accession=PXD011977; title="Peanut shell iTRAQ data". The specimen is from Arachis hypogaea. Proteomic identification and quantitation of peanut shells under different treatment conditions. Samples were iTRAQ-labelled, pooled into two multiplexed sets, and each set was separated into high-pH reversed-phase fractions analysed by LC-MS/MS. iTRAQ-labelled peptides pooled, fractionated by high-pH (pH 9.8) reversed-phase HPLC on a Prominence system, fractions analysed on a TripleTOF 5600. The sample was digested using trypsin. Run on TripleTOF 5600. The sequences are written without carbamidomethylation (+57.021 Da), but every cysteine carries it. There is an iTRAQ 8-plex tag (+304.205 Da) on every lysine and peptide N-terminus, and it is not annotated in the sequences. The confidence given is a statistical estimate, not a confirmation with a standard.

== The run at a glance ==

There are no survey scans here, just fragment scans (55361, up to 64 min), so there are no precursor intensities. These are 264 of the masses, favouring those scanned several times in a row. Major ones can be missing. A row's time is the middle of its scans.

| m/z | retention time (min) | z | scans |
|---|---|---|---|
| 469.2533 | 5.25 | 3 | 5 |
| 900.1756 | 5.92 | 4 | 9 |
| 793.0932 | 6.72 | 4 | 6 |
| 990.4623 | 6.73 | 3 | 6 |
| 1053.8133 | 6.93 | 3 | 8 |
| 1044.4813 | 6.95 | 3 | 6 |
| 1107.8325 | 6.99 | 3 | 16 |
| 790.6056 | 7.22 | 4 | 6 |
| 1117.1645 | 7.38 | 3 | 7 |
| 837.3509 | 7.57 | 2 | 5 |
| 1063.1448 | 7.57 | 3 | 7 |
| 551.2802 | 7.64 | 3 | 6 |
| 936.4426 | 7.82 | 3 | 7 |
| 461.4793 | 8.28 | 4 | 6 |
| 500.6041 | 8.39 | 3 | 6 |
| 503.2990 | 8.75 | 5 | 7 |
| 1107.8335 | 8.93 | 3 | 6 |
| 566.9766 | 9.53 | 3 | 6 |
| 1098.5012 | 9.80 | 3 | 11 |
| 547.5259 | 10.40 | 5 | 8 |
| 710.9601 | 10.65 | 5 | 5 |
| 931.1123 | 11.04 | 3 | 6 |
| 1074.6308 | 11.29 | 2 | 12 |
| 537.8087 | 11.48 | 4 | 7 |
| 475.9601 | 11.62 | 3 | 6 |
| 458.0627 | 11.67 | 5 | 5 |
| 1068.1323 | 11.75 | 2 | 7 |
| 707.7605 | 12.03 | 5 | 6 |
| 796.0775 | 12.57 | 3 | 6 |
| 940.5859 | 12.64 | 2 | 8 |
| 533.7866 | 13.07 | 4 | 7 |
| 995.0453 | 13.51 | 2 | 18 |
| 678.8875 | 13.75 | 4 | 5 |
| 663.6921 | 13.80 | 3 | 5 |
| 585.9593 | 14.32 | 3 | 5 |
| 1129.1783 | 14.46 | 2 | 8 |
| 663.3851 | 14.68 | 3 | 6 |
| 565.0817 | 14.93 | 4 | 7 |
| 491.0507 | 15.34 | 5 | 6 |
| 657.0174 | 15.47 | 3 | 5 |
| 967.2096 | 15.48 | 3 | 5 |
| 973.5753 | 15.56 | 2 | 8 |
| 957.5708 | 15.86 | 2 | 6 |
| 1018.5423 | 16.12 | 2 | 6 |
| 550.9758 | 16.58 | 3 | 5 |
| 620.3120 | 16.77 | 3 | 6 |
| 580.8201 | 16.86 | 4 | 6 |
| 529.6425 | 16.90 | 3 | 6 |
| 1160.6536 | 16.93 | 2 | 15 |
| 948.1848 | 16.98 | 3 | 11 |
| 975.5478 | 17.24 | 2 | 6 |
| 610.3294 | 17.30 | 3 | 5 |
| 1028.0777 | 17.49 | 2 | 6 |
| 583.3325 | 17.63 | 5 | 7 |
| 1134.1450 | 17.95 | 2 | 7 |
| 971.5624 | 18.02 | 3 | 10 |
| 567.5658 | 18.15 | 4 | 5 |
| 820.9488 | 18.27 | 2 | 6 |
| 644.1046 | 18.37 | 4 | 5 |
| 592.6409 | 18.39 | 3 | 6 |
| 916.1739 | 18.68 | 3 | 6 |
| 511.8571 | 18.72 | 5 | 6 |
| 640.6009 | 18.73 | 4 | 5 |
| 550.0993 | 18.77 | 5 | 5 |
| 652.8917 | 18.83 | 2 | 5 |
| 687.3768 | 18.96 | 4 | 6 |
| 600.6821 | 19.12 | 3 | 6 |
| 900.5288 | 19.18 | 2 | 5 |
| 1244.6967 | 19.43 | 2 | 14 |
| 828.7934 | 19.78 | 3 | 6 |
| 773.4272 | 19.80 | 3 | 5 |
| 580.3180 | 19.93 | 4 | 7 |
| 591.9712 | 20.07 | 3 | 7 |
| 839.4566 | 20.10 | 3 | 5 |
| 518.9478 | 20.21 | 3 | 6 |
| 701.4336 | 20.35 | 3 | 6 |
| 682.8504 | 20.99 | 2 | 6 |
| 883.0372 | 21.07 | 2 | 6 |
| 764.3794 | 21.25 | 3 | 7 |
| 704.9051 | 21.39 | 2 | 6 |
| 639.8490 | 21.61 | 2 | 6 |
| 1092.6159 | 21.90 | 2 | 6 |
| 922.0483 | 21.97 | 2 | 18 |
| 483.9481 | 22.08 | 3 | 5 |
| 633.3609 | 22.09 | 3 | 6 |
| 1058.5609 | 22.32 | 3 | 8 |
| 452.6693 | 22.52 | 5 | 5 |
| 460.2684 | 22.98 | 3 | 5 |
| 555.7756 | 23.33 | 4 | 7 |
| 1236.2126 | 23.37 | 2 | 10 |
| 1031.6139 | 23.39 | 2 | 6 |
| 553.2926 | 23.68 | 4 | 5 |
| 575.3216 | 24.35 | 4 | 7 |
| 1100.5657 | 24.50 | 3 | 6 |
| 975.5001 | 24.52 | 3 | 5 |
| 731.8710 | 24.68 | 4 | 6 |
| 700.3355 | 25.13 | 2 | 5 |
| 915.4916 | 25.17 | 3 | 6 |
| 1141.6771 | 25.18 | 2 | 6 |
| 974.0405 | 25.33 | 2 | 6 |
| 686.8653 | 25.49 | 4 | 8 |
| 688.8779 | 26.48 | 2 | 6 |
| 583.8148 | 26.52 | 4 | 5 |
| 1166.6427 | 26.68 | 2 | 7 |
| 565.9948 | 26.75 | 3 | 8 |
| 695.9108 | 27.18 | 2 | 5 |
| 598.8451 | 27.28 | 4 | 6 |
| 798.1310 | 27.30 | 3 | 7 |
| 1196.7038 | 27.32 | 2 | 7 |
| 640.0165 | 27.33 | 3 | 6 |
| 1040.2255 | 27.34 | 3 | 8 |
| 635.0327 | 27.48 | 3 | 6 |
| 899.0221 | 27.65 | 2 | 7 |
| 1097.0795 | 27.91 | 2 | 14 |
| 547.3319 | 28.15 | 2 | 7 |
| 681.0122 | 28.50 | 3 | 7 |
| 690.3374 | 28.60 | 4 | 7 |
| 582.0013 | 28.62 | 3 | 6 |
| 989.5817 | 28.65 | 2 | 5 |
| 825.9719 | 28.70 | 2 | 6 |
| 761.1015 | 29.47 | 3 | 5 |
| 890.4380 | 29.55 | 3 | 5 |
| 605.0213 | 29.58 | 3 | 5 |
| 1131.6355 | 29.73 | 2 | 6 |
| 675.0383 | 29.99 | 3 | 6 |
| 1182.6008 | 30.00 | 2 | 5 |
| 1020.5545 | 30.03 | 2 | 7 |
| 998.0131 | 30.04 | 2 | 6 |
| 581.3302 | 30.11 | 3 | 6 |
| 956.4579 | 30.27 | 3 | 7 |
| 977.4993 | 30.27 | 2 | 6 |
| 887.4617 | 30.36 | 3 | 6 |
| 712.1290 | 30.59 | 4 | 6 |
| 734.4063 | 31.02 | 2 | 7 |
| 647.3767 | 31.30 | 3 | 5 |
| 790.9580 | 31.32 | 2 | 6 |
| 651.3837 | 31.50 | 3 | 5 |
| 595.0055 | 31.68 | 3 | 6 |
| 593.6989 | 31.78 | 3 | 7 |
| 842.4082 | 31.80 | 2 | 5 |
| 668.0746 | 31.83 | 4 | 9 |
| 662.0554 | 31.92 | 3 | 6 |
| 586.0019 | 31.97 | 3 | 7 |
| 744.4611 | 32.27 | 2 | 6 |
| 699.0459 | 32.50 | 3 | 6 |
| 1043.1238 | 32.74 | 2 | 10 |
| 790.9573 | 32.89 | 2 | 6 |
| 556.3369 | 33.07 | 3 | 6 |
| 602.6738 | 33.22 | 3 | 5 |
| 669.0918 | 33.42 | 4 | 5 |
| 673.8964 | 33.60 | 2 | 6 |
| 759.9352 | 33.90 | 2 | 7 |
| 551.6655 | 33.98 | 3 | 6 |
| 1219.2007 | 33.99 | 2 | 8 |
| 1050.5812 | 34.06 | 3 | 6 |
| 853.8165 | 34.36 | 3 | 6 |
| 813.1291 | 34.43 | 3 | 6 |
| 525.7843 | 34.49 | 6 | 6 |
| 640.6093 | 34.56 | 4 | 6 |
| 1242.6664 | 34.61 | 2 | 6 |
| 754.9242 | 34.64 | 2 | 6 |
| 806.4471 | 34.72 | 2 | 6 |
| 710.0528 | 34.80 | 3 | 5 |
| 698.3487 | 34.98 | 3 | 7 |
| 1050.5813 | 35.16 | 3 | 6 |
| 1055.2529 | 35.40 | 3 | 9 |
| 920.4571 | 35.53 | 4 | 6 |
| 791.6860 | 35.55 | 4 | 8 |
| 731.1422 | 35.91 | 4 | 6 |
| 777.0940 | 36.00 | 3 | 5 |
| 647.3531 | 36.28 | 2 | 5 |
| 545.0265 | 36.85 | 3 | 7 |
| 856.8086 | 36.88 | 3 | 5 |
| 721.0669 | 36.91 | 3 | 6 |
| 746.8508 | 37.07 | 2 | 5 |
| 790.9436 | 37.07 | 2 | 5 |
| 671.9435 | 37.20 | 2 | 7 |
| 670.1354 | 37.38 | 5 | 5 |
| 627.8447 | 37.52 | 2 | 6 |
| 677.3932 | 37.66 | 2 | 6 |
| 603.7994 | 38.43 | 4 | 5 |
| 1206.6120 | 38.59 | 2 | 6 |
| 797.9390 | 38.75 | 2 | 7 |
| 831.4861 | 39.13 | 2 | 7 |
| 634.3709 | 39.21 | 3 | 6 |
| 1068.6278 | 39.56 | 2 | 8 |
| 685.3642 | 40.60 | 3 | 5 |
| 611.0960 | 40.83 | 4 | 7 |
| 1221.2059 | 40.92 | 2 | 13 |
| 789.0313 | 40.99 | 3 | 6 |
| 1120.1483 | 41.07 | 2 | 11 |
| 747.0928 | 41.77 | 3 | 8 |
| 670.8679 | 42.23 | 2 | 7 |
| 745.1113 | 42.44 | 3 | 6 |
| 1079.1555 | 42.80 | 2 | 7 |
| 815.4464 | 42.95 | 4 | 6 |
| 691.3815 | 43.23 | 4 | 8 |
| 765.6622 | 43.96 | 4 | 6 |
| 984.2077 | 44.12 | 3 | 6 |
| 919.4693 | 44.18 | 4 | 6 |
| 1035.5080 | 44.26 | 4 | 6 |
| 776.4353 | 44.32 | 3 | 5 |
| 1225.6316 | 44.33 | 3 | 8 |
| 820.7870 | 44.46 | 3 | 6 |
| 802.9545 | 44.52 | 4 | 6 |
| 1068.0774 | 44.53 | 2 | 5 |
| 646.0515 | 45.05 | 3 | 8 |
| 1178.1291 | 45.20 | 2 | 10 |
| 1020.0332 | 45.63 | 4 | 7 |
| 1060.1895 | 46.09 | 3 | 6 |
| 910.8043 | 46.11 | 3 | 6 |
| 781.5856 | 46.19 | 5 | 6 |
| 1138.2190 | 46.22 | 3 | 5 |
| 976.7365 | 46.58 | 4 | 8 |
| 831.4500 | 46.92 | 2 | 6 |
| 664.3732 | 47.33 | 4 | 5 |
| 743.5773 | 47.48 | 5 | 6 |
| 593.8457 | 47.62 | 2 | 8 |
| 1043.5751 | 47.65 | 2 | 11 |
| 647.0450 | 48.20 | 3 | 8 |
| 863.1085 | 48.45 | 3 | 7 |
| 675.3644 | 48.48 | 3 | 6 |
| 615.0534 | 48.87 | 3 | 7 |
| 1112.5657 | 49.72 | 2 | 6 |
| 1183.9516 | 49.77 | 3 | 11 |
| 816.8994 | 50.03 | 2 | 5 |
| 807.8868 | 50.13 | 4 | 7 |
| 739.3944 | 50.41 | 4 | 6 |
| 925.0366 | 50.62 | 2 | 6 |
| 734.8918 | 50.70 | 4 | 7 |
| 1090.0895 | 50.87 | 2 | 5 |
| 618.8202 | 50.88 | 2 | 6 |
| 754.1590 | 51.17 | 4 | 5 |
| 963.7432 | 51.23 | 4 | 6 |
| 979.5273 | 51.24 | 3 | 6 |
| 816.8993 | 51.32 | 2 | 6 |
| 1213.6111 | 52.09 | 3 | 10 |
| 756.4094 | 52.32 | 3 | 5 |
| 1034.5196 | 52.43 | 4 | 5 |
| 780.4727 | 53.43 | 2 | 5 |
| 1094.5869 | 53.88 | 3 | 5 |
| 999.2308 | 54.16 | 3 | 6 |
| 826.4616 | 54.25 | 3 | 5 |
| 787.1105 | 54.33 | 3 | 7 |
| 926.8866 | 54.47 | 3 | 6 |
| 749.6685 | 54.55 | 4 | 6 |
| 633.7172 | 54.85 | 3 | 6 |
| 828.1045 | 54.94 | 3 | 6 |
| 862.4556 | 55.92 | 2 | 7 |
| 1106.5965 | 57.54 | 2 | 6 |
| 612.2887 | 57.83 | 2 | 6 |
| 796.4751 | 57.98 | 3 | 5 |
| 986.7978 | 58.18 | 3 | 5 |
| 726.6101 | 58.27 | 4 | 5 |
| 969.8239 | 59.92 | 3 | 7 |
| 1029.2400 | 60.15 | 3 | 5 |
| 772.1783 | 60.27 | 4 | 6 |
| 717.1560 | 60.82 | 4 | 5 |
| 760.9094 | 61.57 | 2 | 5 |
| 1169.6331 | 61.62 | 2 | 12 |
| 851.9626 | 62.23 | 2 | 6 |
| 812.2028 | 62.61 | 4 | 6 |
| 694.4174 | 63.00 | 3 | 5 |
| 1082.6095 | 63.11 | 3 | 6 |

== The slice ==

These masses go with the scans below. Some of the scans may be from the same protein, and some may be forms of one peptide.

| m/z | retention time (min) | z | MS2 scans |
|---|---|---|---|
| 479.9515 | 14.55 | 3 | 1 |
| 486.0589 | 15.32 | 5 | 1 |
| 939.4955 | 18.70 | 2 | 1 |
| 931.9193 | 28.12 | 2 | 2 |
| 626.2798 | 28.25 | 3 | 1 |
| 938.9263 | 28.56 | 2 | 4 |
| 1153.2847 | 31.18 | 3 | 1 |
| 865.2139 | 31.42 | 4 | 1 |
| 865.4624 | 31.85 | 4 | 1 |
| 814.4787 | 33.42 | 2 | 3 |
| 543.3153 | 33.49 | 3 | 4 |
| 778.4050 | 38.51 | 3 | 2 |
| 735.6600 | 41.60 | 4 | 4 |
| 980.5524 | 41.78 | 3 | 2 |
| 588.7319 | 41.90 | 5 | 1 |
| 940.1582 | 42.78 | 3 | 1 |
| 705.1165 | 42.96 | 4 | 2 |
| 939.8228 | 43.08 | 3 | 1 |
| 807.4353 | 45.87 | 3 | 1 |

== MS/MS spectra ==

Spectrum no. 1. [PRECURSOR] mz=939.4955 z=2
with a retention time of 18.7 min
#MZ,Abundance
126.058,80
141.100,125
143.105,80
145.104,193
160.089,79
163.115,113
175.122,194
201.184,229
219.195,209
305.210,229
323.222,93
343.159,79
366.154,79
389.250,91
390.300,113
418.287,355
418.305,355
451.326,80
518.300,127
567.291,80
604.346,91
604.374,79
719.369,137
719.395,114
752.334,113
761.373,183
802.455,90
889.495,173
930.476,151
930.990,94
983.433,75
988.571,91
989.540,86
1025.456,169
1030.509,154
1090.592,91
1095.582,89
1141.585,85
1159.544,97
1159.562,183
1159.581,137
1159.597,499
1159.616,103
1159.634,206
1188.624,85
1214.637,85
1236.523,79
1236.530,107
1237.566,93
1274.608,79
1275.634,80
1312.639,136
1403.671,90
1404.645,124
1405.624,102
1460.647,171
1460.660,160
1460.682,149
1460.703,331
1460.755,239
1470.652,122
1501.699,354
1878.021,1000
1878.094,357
Peak identities: y1 at 175.122; internal VEN at 343.159; y3 at 389.250; a1 at 390.300; y4 at 518.300; b4 at 719.395; y6 at 761.373; b6 at 889.495; precursor-H2O 2+ at 930.476; precursor-NH3 2+ at 930.990; b7 at 988.571; y10-H2O at 1141.585; y10 at 1159.597; b9-NH3 at 1214.637; y11 at 1274.608; y12 at 1403.671; y13 at 1460.682
Top hit: IGEN[Deamidated]GLVENEEITR (99%)

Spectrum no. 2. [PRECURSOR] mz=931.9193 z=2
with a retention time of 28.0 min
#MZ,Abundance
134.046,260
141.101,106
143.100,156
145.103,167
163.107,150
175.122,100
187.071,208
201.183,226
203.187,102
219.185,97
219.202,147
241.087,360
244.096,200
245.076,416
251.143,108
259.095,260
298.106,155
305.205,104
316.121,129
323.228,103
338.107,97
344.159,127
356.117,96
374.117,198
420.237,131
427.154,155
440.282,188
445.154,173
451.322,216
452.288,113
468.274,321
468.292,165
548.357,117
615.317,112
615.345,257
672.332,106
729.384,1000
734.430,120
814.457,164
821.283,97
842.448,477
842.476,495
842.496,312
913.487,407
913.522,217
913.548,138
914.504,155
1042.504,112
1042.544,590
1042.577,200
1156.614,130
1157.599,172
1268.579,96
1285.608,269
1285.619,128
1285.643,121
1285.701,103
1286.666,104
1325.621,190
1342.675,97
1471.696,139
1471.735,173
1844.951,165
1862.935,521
Peak identities: y1 at 134.046; y2-H2O at 245.076; y3-H2O at 374.117; a1 at 440.282; b1 at 468.274; b2 at 615.345; b3 at 729.384; y7 at 821.283; b4 at 842.476; b5 at 913.522; b6 at 1042.544; b7 at 1156.614; b8 at 1285.643; b9-NH3 at 1325.621; b9 at 1342.675; b10 at 1471.696
Top hit: YFNIAENEGEEED (99%)

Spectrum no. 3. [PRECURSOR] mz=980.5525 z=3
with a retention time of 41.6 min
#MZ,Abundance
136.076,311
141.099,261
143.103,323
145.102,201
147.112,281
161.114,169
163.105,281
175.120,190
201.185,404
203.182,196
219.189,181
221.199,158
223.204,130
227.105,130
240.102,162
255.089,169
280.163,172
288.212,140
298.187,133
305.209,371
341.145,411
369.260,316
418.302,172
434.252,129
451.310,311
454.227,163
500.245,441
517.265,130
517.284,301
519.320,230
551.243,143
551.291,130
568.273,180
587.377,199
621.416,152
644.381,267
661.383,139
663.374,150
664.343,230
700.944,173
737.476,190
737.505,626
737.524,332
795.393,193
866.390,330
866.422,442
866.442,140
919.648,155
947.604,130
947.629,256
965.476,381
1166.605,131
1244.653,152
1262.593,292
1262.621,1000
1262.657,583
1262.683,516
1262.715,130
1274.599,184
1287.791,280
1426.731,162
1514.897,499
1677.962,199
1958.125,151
Peak identities: Y immonium at 136.076; y1 at 175.120; internal PEN at 341.145; b1 2+ at 369.260; internal LPEN at 454.227; y5-NH3 at 500.245; y5 at 517.265; internal PENLN at 568.273; b5 2+ at 587.377; y6 at 664.343; b7 2+ at 700.944; b1 at 737.505; y7 at 795.393; y8 at 866.422; a3 at 919.648; y9 at 965.476; y12-H2O at 1244.653; y12 at 1262.657; b6 at 1287.791; b8 at 1514.897; b9 at 1677.962; b12-NH3 at 1958.125
Top hit: KPLPENLNYPSLVAMFPASSR (99%)

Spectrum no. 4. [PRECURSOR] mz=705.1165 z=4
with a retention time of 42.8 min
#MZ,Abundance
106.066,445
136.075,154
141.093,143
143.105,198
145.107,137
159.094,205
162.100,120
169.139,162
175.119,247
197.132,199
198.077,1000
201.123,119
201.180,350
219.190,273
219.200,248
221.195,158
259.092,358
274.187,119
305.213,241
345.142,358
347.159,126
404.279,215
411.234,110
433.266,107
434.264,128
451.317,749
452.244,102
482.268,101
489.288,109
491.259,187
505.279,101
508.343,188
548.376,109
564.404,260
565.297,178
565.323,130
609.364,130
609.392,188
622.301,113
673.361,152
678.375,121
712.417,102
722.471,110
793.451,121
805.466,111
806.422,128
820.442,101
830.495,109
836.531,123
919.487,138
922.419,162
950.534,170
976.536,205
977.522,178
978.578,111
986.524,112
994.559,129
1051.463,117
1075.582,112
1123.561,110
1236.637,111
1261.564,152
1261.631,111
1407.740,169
Peak identities: y1 at 175.119; whole tag at 305.213; b1 at 434.264; y5 at 491.259; b2 at 565.297; y6 at 622.301; b3 at 678.375; b4 at 806.422; y9 at 922.419; b6 at 976.536; y10 at 1051.463; y12 at 1261.564
Top hit: EMIQLGVPVVDAPLEGENMTGASR (90%)

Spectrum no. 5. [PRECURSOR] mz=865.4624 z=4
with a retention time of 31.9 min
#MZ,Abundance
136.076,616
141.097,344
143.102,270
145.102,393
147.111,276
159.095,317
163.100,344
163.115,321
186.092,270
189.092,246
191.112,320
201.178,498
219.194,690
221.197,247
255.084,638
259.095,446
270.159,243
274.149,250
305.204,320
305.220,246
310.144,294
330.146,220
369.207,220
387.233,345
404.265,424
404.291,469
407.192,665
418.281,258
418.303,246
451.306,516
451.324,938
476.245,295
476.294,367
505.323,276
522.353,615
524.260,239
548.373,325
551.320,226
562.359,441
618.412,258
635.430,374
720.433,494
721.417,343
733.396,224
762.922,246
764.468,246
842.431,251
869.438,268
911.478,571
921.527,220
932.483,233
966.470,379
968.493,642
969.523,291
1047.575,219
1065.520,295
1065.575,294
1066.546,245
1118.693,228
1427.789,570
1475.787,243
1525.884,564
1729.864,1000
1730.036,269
Peak identities: Y immonium at 136.076; internal PPPD at 407.192; y1 at 451.324; internal PPPPS at 476.245; b2 at 505.323; y2 at 522.353; y8-NH3 2+ at 551.320; b3 at 562.359; y3-NH3 at 618.412; y3 at 635.430; y12 2+ at 762.922; y4 at 764.468; b6 at 911.478; b7 at 968.493; y8 at 1118.693; y11 at 1427.789
Top hit: VTGFSDGPPPPSYNNVPPPDPSGIELAK at M+1 (65%); alternatively VTGFSDGPPPPSYN[Deamidated]NVPPPDPSGIELAK (10%); alternatively VTGFSDGPPPPSYNN[Deamidated]VPPPDPSGIELAK (10%)

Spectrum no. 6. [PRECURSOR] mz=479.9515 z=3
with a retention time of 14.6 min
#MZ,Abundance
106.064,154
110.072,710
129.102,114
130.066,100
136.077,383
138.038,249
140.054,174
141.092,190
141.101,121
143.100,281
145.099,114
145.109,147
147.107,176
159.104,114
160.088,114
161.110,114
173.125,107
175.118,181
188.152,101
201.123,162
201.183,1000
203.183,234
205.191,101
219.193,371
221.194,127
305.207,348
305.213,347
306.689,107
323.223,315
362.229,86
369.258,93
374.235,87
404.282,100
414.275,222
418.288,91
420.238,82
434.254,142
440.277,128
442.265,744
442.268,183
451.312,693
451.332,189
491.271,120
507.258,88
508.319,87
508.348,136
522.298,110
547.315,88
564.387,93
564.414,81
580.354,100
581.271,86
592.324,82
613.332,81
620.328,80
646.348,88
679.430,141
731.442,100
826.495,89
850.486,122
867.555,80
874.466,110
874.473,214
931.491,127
Peak identities: H immonium at 110.072; whole tag at 305.213; b3 2+ at 306.689; a1 at 414.275; y5 2+ at 442.265; b1 at 442.268; y1 at 451.312; y3 at 679.430; y4 at 826.495; b5 at 874.473
Top hit: HLGFDIK (98%)

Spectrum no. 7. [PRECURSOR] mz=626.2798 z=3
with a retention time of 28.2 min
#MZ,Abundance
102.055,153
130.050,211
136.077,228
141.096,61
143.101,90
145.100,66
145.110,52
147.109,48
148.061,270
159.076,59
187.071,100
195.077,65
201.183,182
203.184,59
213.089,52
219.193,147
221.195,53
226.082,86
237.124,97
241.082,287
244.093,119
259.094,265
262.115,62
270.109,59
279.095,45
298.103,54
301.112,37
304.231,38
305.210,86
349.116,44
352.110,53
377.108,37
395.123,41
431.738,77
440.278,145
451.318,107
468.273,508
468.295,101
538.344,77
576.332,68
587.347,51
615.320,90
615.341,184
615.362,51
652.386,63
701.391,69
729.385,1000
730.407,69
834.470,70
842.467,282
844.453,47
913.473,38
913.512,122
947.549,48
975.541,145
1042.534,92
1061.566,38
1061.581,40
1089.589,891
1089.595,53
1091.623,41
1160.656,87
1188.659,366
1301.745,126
Peak identities: E immonium at 102.055; y1-H2O at 130.050; Y immonium at 136.077; y1 at 148.061; internal EG-CO at 159.076; internal EG at 187.071; internal EN-H2O at 226.082; internal EN at 244.093; y2-H2O at 259.094; internal FN at 262.115; internal NEG at 301.112; whole tag at 305.210; a1 at 440.278; b1 at 468.273; a2 at 587.347; b2 at 615.341; a3 at 701.391; b3 at 729.385; b4 at 842.467; b5 at 913.512; b6 at 1042.534
Top hit: YFNIAENEGEEEE (99%)
Another precursor seems to contribute: RDGQTLNVLVTYDANSK, charge 4, m/z 626.34; its peaks: y1 at 451.318; y2 at 538.344; y3 at 652.386; b6 at 975.541; b7 at 1089.589; b8 at 1188.659; b9 at 1301.745

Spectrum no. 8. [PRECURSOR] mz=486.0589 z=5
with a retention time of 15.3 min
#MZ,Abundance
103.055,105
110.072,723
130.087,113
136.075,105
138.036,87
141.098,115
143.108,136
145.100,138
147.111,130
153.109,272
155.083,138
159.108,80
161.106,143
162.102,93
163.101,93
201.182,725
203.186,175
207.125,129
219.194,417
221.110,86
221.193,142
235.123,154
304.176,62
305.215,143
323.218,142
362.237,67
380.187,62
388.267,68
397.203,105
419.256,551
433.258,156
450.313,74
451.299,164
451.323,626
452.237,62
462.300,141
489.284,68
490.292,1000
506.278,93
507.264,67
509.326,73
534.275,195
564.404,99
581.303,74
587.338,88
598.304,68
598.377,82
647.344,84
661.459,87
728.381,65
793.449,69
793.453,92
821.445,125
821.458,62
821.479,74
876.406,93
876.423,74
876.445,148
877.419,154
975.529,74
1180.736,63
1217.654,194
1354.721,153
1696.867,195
Peak identities: H immonium at 110.072; b1 at 419.256; y1 at 451.323; b10 3+ at 452.237; a2 at 462.300; b2 at 490.292; y13 3+ at 581.303; b3 at 587.338; y2 at 598.377; b5 at 821.458; b7 at 975.529; b9 at 1217.654; b10 at 1354.721; b14 at 1696.867
Top hit: NAPPHPGIEHIGGDMFK at M+1 (99%)

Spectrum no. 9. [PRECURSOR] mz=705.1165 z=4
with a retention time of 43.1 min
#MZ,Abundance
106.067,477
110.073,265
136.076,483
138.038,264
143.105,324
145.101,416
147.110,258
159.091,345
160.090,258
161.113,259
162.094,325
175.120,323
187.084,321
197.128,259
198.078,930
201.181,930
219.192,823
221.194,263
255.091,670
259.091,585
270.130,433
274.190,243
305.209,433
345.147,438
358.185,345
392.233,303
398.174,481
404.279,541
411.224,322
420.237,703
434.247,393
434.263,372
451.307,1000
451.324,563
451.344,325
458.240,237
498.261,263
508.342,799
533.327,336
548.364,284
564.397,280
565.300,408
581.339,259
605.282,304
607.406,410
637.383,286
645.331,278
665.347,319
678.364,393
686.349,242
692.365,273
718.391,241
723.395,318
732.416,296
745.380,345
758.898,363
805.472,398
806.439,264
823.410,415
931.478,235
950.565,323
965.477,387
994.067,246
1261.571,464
The same precursor as scan 4 and at about the same time. Recurring here: that scan's b1, b2, b4, y1 and y12.
Peak identities: y1 at 175.120; b1 at 434.263; b2 at 565.300; y6-NH3 at 605.282; b4 at 806.439; y16 2+ at 823.410; y12 at 1261.571
Top hit: EMIQLGVPVVDAPLEGENMTGASR (90%)

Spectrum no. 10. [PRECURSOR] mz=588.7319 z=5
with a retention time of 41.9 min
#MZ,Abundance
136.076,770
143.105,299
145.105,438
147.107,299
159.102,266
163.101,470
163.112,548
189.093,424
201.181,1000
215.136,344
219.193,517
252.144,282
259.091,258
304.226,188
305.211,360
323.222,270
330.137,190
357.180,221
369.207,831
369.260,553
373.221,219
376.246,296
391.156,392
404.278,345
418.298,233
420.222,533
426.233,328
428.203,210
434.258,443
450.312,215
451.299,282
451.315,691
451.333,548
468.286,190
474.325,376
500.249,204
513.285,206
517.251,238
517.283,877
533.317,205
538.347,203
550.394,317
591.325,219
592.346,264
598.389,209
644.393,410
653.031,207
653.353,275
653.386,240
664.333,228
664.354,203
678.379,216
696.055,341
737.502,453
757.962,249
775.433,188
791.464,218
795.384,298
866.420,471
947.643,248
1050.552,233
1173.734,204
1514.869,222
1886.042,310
Same neutral mass as scan 3, at another charge and at about the same time. Shared peaks include scan 3's b1, b1 2+, y6, y7 and y8.
Peak identities: Y immonium at 136.076; whole tag at 305.211; b1 2+ at 369.260; y4 at 420.222; b3 2+ at 474.325; y5-NH3 at 500.249; y5 at 517.283; b6 2+ at 644.393; y6 at 664.333; b1 at 737.502; b8 2+ at 757.962; y7 at 795.384; y8 at 866.420; b3 at 947.643; b5 at 1173.734
Top hit: KPLPENLNYPSLVAMFPASSR (99%)

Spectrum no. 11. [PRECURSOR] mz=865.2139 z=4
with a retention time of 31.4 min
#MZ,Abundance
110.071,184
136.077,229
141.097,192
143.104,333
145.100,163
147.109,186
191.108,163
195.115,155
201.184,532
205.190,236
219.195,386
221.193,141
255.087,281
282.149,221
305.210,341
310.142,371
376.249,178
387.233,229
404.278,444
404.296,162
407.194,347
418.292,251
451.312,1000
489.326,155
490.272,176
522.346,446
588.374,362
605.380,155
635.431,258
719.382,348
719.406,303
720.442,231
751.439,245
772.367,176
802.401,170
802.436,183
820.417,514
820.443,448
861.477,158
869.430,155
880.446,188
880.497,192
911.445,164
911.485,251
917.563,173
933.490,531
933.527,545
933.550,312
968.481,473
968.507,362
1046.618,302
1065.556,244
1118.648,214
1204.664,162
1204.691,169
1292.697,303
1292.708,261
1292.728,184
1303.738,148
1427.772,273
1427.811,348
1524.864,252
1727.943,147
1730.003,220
Peak identities: Y immonium at 136.077; internal PPS at 282.149; internal PPD at 310.142; b1 at 404.278; internal PPPD at 407.194; y1 at 451.312; y2 at 522.346; y3 at 635.431; b6 at 911.485; y6-NH3 at 917.563; b7 at 968.507; b8 at 1065.556; y11 at 1427.811; y12 at 1524.864
Top hit: VTGFSDGPPPPSYNNVPPPDPSGIELAK (90%)
Another precursor seems to contribute: ALDDTIITGVPTTIEYHK, charge 3, m/z 865.82; its peaks: y3 at 751.439; b5 at 820.443; b6 at 933.527; y8 at 1292.728; b10 at 1303.738

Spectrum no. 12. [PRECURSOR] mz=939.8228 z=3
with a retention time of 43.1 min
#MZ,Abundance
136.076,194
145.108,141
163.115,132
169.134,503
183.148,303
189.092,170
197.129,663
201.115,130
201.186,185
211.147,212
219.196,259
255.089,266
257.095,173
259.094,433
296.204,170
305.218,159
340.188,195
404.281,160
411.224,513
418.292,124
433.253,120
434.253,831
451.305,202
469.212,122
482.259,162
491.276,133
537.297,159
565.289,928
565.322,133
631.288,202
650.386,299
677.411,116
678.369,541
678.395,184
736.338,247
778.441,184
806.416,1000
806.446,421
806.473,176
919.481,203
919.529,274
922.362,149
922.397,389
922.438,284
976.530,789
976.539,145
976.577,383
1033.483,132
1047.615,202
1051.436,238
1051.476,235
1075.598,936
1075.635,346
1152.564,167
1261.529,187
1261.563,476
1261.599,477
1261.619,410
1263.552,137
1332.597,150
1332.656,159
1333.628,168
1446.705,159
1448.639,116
The same neutral mass as scan 4, in a different charge state and at about the same time. Recurring here: that scan's b1, b2, b3 and b6.
Peak identities: b1 at 434.253; internal PVVDA at 482.259; a2 at 537.297; b2 at 565.289; y12 2+ at 631.288; a3 at 650.386; b3 at 678.369; y7 at 736.338; a4 at 778.441; b4 at 806.446; b5 at 919.529; y9 at 922.397; b6 at 976.539; a7 at 1047.615; y10 at 1051.436; b7 at 1075.598; y12 at 1261.599; y13 at 1332.597
Top hit: EMIQLGVPVVDAPLEGENMTGASR (99%)

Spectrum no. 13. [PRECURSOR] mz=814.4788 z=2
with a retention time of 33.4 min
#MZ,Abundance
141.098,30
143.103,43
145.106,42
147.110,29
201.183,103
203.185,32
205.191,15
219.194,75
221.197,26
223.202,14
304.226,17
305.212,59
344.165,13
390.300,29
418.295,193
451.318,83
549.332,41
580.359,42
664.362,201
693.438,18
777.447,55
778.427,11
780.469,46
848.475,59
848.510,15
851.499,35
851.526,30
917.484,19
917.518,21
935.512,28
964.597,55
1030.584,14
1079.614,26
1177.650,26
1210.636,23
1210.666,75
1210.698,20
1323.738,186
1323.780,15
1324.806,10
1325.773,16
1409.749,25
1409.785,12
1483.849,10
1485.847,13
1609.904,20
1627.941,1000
Peak identities: whole tag at 305.212; a1 at 390.300; b1 at 418.295; y1 at 451.318; b2 at 549.332; y2 at 580.359; b3 at 664.362; y3 at 693.438; b4 at 777.447; y4 at 780.469; b5 at 848.475; y5 at 851.526; b6-H2O at 917.518; b6 at 935.512; y6 at 964.597; b7-H2O at 1030.584; y7 at 1079.614; b8 at 1177.650; y8 at 1210.666; precursor at 1627.941
Top hit: IMDIASLEK (99%)

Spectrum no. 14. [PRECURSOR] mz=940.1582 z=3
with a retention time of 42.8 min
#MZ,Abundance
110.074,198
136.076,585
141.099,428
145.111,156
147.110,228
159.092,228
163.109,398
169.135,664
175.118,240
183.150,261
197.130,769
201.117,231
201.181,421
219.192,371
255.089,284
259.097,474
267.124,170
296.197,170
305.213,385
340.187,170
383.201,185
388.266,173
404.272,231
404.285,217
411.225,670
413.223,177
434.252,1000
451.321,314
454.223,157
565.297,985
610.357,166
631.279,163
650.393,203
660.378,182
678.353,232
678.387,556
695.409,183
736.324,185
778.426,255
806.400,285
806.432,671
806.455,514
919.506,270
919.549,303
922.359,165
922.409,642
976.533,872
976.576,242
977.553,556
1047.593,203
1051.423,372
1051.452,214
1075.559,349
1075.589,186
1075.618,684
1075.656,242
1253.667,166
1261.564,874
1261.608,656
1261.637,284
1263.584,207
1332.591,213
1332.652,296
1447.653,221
Peak identities: y1 at 175.118; internal VPV at 296.197; whole tag at 305.213; internal PLE at 340.187; internal PVVD at 411.225; b1 at 434.252; b2 at 565.297; a3 at 650.393; b3-H2O at 660.378; b3 at 678.387; b4 at 806.432; b5 at 919.506; y9 at 922.409; b6 at 976.533; y10 at 1051.452; b7 at 1075.618; y12 at 1261.564; y14 at 1447.653
Top hit: EMIQLGVPVVDAPLEGENMTGASR at M+1 (99%)

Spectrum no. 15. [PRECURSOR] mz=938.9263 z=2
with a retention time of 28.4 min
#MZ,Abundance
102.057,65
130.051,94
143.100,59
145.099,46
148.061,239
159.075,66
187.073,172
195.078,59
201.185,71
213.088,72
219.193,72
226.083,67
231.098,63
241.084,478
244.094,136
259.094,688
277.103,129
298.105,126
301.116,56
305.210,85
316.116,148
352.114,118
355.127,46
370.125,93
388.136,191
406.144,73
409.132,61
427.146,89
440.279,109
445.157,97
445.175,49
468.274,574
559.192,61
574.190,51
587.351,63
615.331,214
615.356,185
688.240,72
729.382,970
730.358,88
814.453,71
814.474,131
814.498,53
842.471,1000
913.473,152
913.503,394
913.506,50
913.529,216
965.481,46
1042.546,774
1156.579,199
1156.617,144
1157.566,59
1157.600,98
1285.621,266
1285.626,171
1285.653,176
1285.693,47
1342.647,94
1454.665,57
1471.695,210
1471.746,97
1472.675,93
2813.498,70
Same neutral mass as scan 7, at another charge and at about the same time. The peaks in common include that scan's b1, b2, b3, b4, b5, b6 and y1.
Peak identities: y1-H2O at 130.051; y1 at 148.061; internal EN-H2O at 226.083; internal EN at 244.094; y2-H2O at 259.094; y2 at 277.103; internal NEG at 301.116; whole tag at 305.210; y3-H2O at 388.136; y3 at 406.144; a1 at 440.279; internal EGEE at 445.157; b1 at 468.274; y5-H2O at 574.190; a2 at 587.351; b2 at 615.356; b3 at 729.382; a4 at 814.474; b4 at 842.471; b5 at 913.506; b6 at 1042.546; b7 at 1156.579; b8 at 1285.626; b9 at 1342.647; b10-NH3 at 1454.665; b10 at 1471.695
Top hit: YFNIAENEGEEEE (99%)

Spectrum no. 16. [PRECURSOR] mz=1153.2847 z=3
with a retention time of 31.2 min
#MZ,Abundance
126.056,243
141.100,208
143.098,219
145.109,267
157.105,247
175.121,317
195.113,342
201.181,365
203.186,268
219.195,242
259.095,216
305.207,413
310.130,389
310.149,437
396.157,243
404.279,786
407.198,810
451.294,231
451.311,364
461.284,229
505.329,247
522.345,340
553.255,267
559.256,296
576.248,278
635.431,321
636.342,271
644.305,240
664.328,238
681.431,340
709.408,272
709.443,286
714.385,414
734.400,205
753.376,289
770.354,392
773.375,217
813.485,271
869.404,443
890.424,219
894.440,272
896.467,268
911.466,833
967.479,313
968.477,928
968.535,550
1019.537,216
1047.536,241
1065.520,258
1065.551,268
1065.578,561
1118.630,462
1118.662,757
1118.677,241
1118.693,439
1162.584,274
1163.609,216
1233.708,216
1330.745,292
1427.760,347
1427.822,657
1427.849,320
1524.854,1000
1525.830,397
Same neutral mass as scan 11, in a different charge state and at about the same time. The peaks in common include that scan's b1, b6, b8, y1, y2, y3, y11 and y12.
Peak identities: b1 at 404.279; y1 at 451.311; b2 at 505.329; y2 at 522.345; y3 at 635.431; b4 at 709.408; b6 at 911.466; b7 at 968.477; b8-H2O at 1047.536; b8 at 1065.551; y8 at 1118.677; b9 at 1162.584; y9 at 1233.708; y10 at 1330.745; y11 at 1427.822; y12 at 1524.854
Top hit: VTGFSDGPPPPSYNNVPPPDPSGIELAK (99%)

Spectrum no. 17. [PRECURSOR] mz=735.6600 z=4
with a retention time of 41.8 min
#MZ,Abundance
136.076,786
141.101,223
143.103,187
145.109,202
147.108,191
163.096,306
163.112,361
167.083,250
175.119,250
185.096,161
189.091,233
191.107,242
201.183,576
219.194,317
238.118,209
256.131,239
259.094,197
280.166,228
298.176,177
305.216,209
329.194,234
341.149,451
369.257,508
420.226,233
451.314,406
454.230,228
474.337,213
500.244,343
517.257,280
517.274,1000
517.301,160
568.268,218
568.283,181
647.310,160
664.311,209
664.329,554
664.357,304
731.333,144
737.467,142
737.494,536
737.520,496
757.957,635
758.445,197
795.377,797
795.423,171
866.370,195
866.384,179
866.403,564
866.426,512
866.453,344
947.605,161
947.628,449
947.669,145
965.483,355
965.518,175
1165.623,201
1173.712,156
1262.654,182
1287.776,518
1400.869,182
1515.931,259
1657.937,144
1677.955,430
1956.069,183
The same neutral mass as scan 10, in a different charge state and at about the same time. Recurring here: scan 10's b1 2+, b3 2+, b8 2+, y4, y5, y6, y7 and y8.
Peak identities: Y immonium at 136.076; y1 at 175.119; internal PAS-H2O at 238.118; internal PAS at 256.131; internal PSL-H2O at 280.166; internal PSL at 298.176; b1 2+ at 369.257; y4 at 420.226; internal LPEN at 454.230; b3 2+ at 474.337; y5-NH3 at 500.244; y5 at 517.274; internal PENLN at 568.268; y6-NH3 at 647.310; y6 at 664.329; internal PENLNY at 731.333; b1 at 737.520; b8 2+ at 757.957; y7 at 795.377; y8 at 866.426; b3 at 947.669; y9 at 965.483; y11 at 1165.623; y12 at 1262.654; b6 at 1287.776; b7 at 1400.869; b9 at 1677.955
Top hit: KPLPENLNYPSLVAMFPASSR (99%)

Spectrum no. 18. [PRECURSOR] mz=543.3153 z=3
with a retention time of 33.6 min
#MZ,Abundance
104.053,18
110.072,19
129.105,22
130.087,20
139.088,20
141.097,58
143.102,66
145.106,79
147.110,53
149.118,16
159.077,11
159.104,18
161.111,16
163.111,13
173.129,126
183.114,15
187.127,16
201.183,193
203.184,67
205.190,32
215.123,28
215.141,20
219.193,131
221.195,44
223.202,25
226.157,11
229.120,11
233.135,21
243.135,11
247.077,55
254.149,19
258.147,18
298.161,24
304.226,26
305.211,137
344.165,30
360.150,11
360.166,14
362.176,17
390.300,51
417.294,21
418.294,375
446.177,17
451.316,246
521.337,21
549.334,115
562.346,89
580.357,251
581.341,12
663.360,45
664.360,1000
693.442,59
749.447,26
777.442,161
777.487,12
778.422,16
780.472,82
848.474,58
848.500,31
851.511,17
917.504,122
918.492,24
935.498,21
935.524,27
Same neutral mass as scan 13, in a different charge state and at about the same time. The peaks in common include that scan's b3, b4, b5, y1, y2, y3, y4 and y5.
Peak identities: M immonium at 104.053; internal AS at 159.077; whole tag at 305.211; a1 at 390.300; b1 at 418.294; y1 at 451.316; a2 at 521.337; b2 at 549.334; y2-H2O at 562.346; y2 at 580.357; b3 at 664.360; y3 at 693.442; a4 at 749.447; b4 at 777.442; y4 at 780.472; b5 at 848.474; y5 at 851.511; b6-H2O at 917.504
Top hit: IMDIASLEK (99%)

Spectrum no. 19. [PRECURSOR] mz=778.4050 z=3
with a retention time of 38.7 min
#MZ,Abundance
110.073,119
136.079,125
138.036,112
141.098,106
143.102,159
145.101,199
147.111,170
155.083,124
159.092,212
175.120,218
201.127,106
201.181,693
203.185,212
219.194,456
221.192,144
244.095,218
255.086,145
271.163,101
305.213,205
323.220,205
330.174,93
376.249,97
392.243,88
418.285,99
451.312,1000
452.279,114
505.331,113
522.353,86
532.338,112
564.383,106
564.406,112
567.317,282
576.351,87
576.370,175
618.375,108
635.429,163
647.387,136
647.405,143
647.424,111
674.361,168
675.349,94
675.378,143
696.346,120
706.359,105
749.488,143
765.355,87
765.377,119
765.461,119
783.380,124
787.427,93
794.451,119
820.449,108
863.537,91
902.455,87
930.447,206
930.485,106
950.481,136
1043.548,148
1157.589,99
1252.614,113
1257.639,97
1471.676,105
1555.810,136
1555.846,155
Peak identities: whole tag at 305.213; y1 at 451.312; b1 at 452.279; y2 at 564.406; b2 at 567.317; y3 at 635.429; b3 at 696.346; y4 at 749.488; b4-H2O at 765.377; b4 at 783.380; a5 at 902.455; b5 at 930.447; b6 at 1043.548; b7 at 1157.589; b10 at 1471.676
Top hit: FDESFINENAINAIK (99%)

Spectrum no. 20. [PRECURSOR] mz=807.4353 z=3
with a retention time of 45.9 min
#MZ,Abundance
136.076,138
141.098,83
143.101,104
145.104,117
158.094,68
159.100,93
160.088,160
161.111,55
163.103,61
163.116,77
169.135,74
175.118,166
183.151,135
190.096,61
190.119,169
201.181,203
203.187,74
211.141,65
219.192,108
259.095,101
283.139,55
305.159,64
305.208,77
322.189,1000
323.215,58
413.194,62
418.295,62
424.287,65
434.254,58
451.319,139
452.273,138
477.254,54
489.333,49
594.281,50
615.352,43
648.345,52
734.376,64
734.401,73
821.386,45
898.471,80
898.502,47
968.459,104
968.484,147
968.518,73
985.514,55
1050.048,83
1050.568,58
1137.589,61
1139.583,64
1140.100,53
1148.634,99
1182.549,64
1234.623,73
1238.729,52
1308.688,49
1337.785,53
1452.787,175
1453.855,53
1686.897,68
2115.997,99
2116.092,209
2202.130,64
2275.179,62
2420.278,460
Peak identities: Y immonium at 136.076; y1-NH3 at 158.094; y1 at 175.118; y2-NH3 at 305.159; y2 at 322.189; a1 at 424.287; b1 at 452.273; b2 at 615.352; y11 2+ at 648.345; y6 at 734.376; b5-NH3 at 898.471; y8 at 968.484; b16 2+ at 1050.048; b8 at 1238.729; b9 at 1337.785; b10 at 1452.787; b12 at 1686.897; precursor at 2420.278
Top hit: FYSGRPIIVDFSPVTDFR (99%)

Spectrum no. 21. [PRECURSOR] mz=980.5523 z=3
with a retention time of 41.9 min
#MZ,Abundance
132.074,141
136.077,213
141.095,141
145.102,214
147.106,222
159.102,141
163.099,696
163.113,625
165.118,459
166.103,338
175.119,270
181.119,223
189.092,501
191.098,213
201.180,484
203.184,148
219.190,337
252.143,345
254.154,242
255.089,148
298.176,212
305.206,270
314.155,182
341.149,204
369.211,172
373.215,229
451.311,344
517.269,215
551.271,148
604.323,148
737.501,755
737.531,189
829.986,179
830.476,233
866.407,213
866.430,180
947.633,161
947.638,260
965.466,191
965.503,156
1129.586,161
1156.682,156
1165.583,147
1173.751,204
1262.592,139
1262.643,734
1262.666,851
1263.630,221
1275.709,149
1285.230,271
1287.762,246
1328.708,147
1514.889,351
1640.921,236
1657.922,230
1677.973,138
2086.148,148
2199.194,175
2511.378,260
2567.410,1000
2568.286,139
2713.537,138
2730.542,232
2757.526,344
Same precursor as scan 3 and at about the same time. Shared peaks include scan 3's b1, b8, b9, y1, y5, y8 and y12.
Peak identities: Y immonium at 136.077; y1 at 175.119; internal PSL at 298.176; y5 at 517.269; b1 at 737.501; b9-H2O 2+ at 830.476; y8 at 866.430; b3 at 947.638; y9 at 965.503; y11 at 1165.583; b5 at 1173.751; y12 at 1262.666; b8 at 1514.889; b9 at 1677.973
Top hit: KPLPENLNYPSLVAMFPASSR (99%)

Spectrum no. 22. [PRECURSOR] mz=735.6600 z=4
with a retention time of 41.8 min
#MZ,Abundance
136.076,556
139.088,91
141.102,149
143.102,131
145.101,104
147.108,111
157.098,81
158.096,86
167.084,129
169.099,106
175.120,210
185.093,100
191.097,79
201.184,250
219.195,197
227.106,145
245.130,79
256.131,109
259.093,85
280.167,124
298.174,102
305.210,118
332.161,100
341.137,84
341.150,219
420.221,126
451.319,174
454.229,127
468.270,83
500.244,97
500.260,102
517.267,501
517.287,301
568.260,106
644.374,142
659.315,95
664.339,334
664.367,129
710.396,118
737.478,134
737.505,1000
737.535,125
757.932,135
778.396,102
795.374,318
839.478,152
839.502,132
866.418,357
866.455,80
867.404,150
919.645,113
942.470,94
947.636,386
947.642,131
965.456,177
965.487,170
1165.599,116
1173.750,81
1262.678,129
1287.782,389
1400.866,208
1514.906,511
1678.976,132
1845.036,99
The same precursor as scan 17 and at about the same time. Shared peaks include scan 17's y4, y5, y6, y7, y8, y9, y11 and y12.
Peak identities: Y immonium at 136.076; y1 at 175.120; internal PS at 185.093; internal FP at 245.130; internal PAS at 256.131; internal PSL-H2O at 280.167; internal PSL at 298.174; whole tag at 305.210; y3-NH3 at 332.161; y4 at 420.221; internal LPEN at 454.229; y5-NH3 at 500.244; y5 at 517.267; y6 at 664.339; internal PLPENL at 664.367; b1 at 737.505; y7 at 795.374; b9 2+ at 839.502; y8 at 866.418; a3 at 919.645; b3 at 947.642; y9 at 965.487; y11 at 1165.599; b5 at 1173.750; y12 at 1262.678; b6 at 1287.782; b7 at 1400.866; b8 at 1514.906; b11-NH3 at 1845.036
Top hit: KPLPENLNYPSLVAMFPASSR (99%)

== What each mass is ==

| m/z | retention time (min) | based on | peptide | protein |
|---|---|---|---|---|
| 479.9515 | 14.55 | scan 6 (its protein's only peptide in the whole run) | HLGFDIK | Imidazole glycerol phosphate synthase hisHF (A0A445C3F2) (rests on one peptide) |
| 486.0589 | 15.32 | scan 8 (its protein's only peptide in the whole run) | NAPPHPGIEHIGGDMFK at M+1 | O-methyltransferase domain-containing protein (A0A444XAY6) (rests on one peptide) |
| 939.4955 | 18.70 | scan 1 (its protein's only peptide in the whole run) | IGEN[Deamidated]GLVENEEITR | UDP-glycosyltransferases domain-containing protein (A0A444ZPY6) (rests on one peptide) |
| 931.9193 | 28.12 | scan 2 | YFNIAENEGEEED | 60S ribosomal protein (A0A444YJU5) |
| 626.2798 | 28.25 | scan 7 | YFNIAENEGEEEE | a variant or close relative of 60S ribosomal protein (A0A444YJU5) |
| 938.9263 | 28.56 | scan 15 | YFNIAENEGEEEE | a variant or close relative of 60S ribosomal protein (A0A444YJU5) |
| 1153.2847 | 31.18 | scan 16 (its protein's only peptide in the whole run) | VTGFSDGPPPPSYNNVPPPDPSGIELAK | Major facilitator superfamily (MFS) profile domain-containing protein (A0A445CXA7) (rests on one peptide) |
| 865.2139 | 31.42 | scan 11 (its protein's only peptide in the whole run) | VTGFSDGPPPPSYNNVPPPDPSGIELAK | Major facilitator superfamily (MFS) profile domain-containing protein (A0A445CXA7) (rests on one peptide) |
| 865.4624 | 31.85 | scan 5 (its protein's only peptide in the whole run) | VTGFSDGPPPPSYNNVPPPDPSGIELAK at M+1 (uncertain) | Major facilitator superfamily (MFS) profile domain-containing protein (A0A445CXA7) (rests on one peptide) |
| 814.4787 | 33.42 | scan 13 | IMDIASLEK | 60S ribosomal protein (A0A444YJU5) |
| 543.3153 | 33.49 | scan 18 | IMDIASLEK | 60S ribosomal protein (A0A444YJU5) |
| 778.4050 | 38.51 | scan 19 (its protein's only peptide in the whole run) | FDESFINENAINAIK | PDZ domain-containing protein (A0A444ZX67) (rests on one peptide) |
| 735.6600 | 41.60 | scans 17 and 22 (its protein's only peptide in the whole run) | KPLPENLNYPSLVAMFPASSR | Subtilisin-like protease SBT1.6 (A0A445A862) (rests on one peptide) |
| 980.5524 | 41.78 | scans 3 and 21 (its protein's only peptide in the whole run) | KPLPENLNYPSLVAMFPASSR | Subtilisin-like protease SBT1.6 (A0A445A862) (rests on one peptide) |
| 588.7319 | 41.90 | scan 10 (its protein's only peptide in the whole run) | KPLPENLNYPSLVAMFPASSR | Subtilisin-like protease SBT1.6 (A0A445A862) (rests on one peptide) |
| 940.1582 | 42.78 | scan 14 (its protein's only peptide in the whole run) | EMIQLGVPVVDAPLEGENMTGASR at M+1 | Alpha-ketoglutarate-dependent dioxygenase AlkB-like domain-containing protein (A0A444ZST5) (rests on one peptide) |
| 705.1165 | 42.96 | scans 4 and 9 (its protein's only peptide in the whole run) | EMIQLGVPVVDAPLEGENMTGASR | Alpha-ketoglutarate-dependent dioxygenase AlkB-like domain-containing protein (A0A444ZST5) (rests on one peptide) |
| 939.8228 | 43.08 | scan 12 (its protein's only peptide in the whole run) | EMIQLGVPVVDAPLEGENMTGASR | Alpha-ketoglutarate-dependent dioxygenase AlkB-like domain-containing protein (A0A444ZST5) (rests on one peptide) |
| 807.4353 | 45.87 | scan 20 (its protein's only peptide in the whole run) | FYSGRPIIVDFSPVTDFR | Splicing factor U2af small subunit B (A0A445CQ80) (rests on one peptide) |

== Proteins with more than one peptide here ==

- Scans 2, 7, 13, 15 and 18: 3 peptides of 60S ribosomal protein (Ahy_A06g027370, A0A444YJU5) or of its close relatives.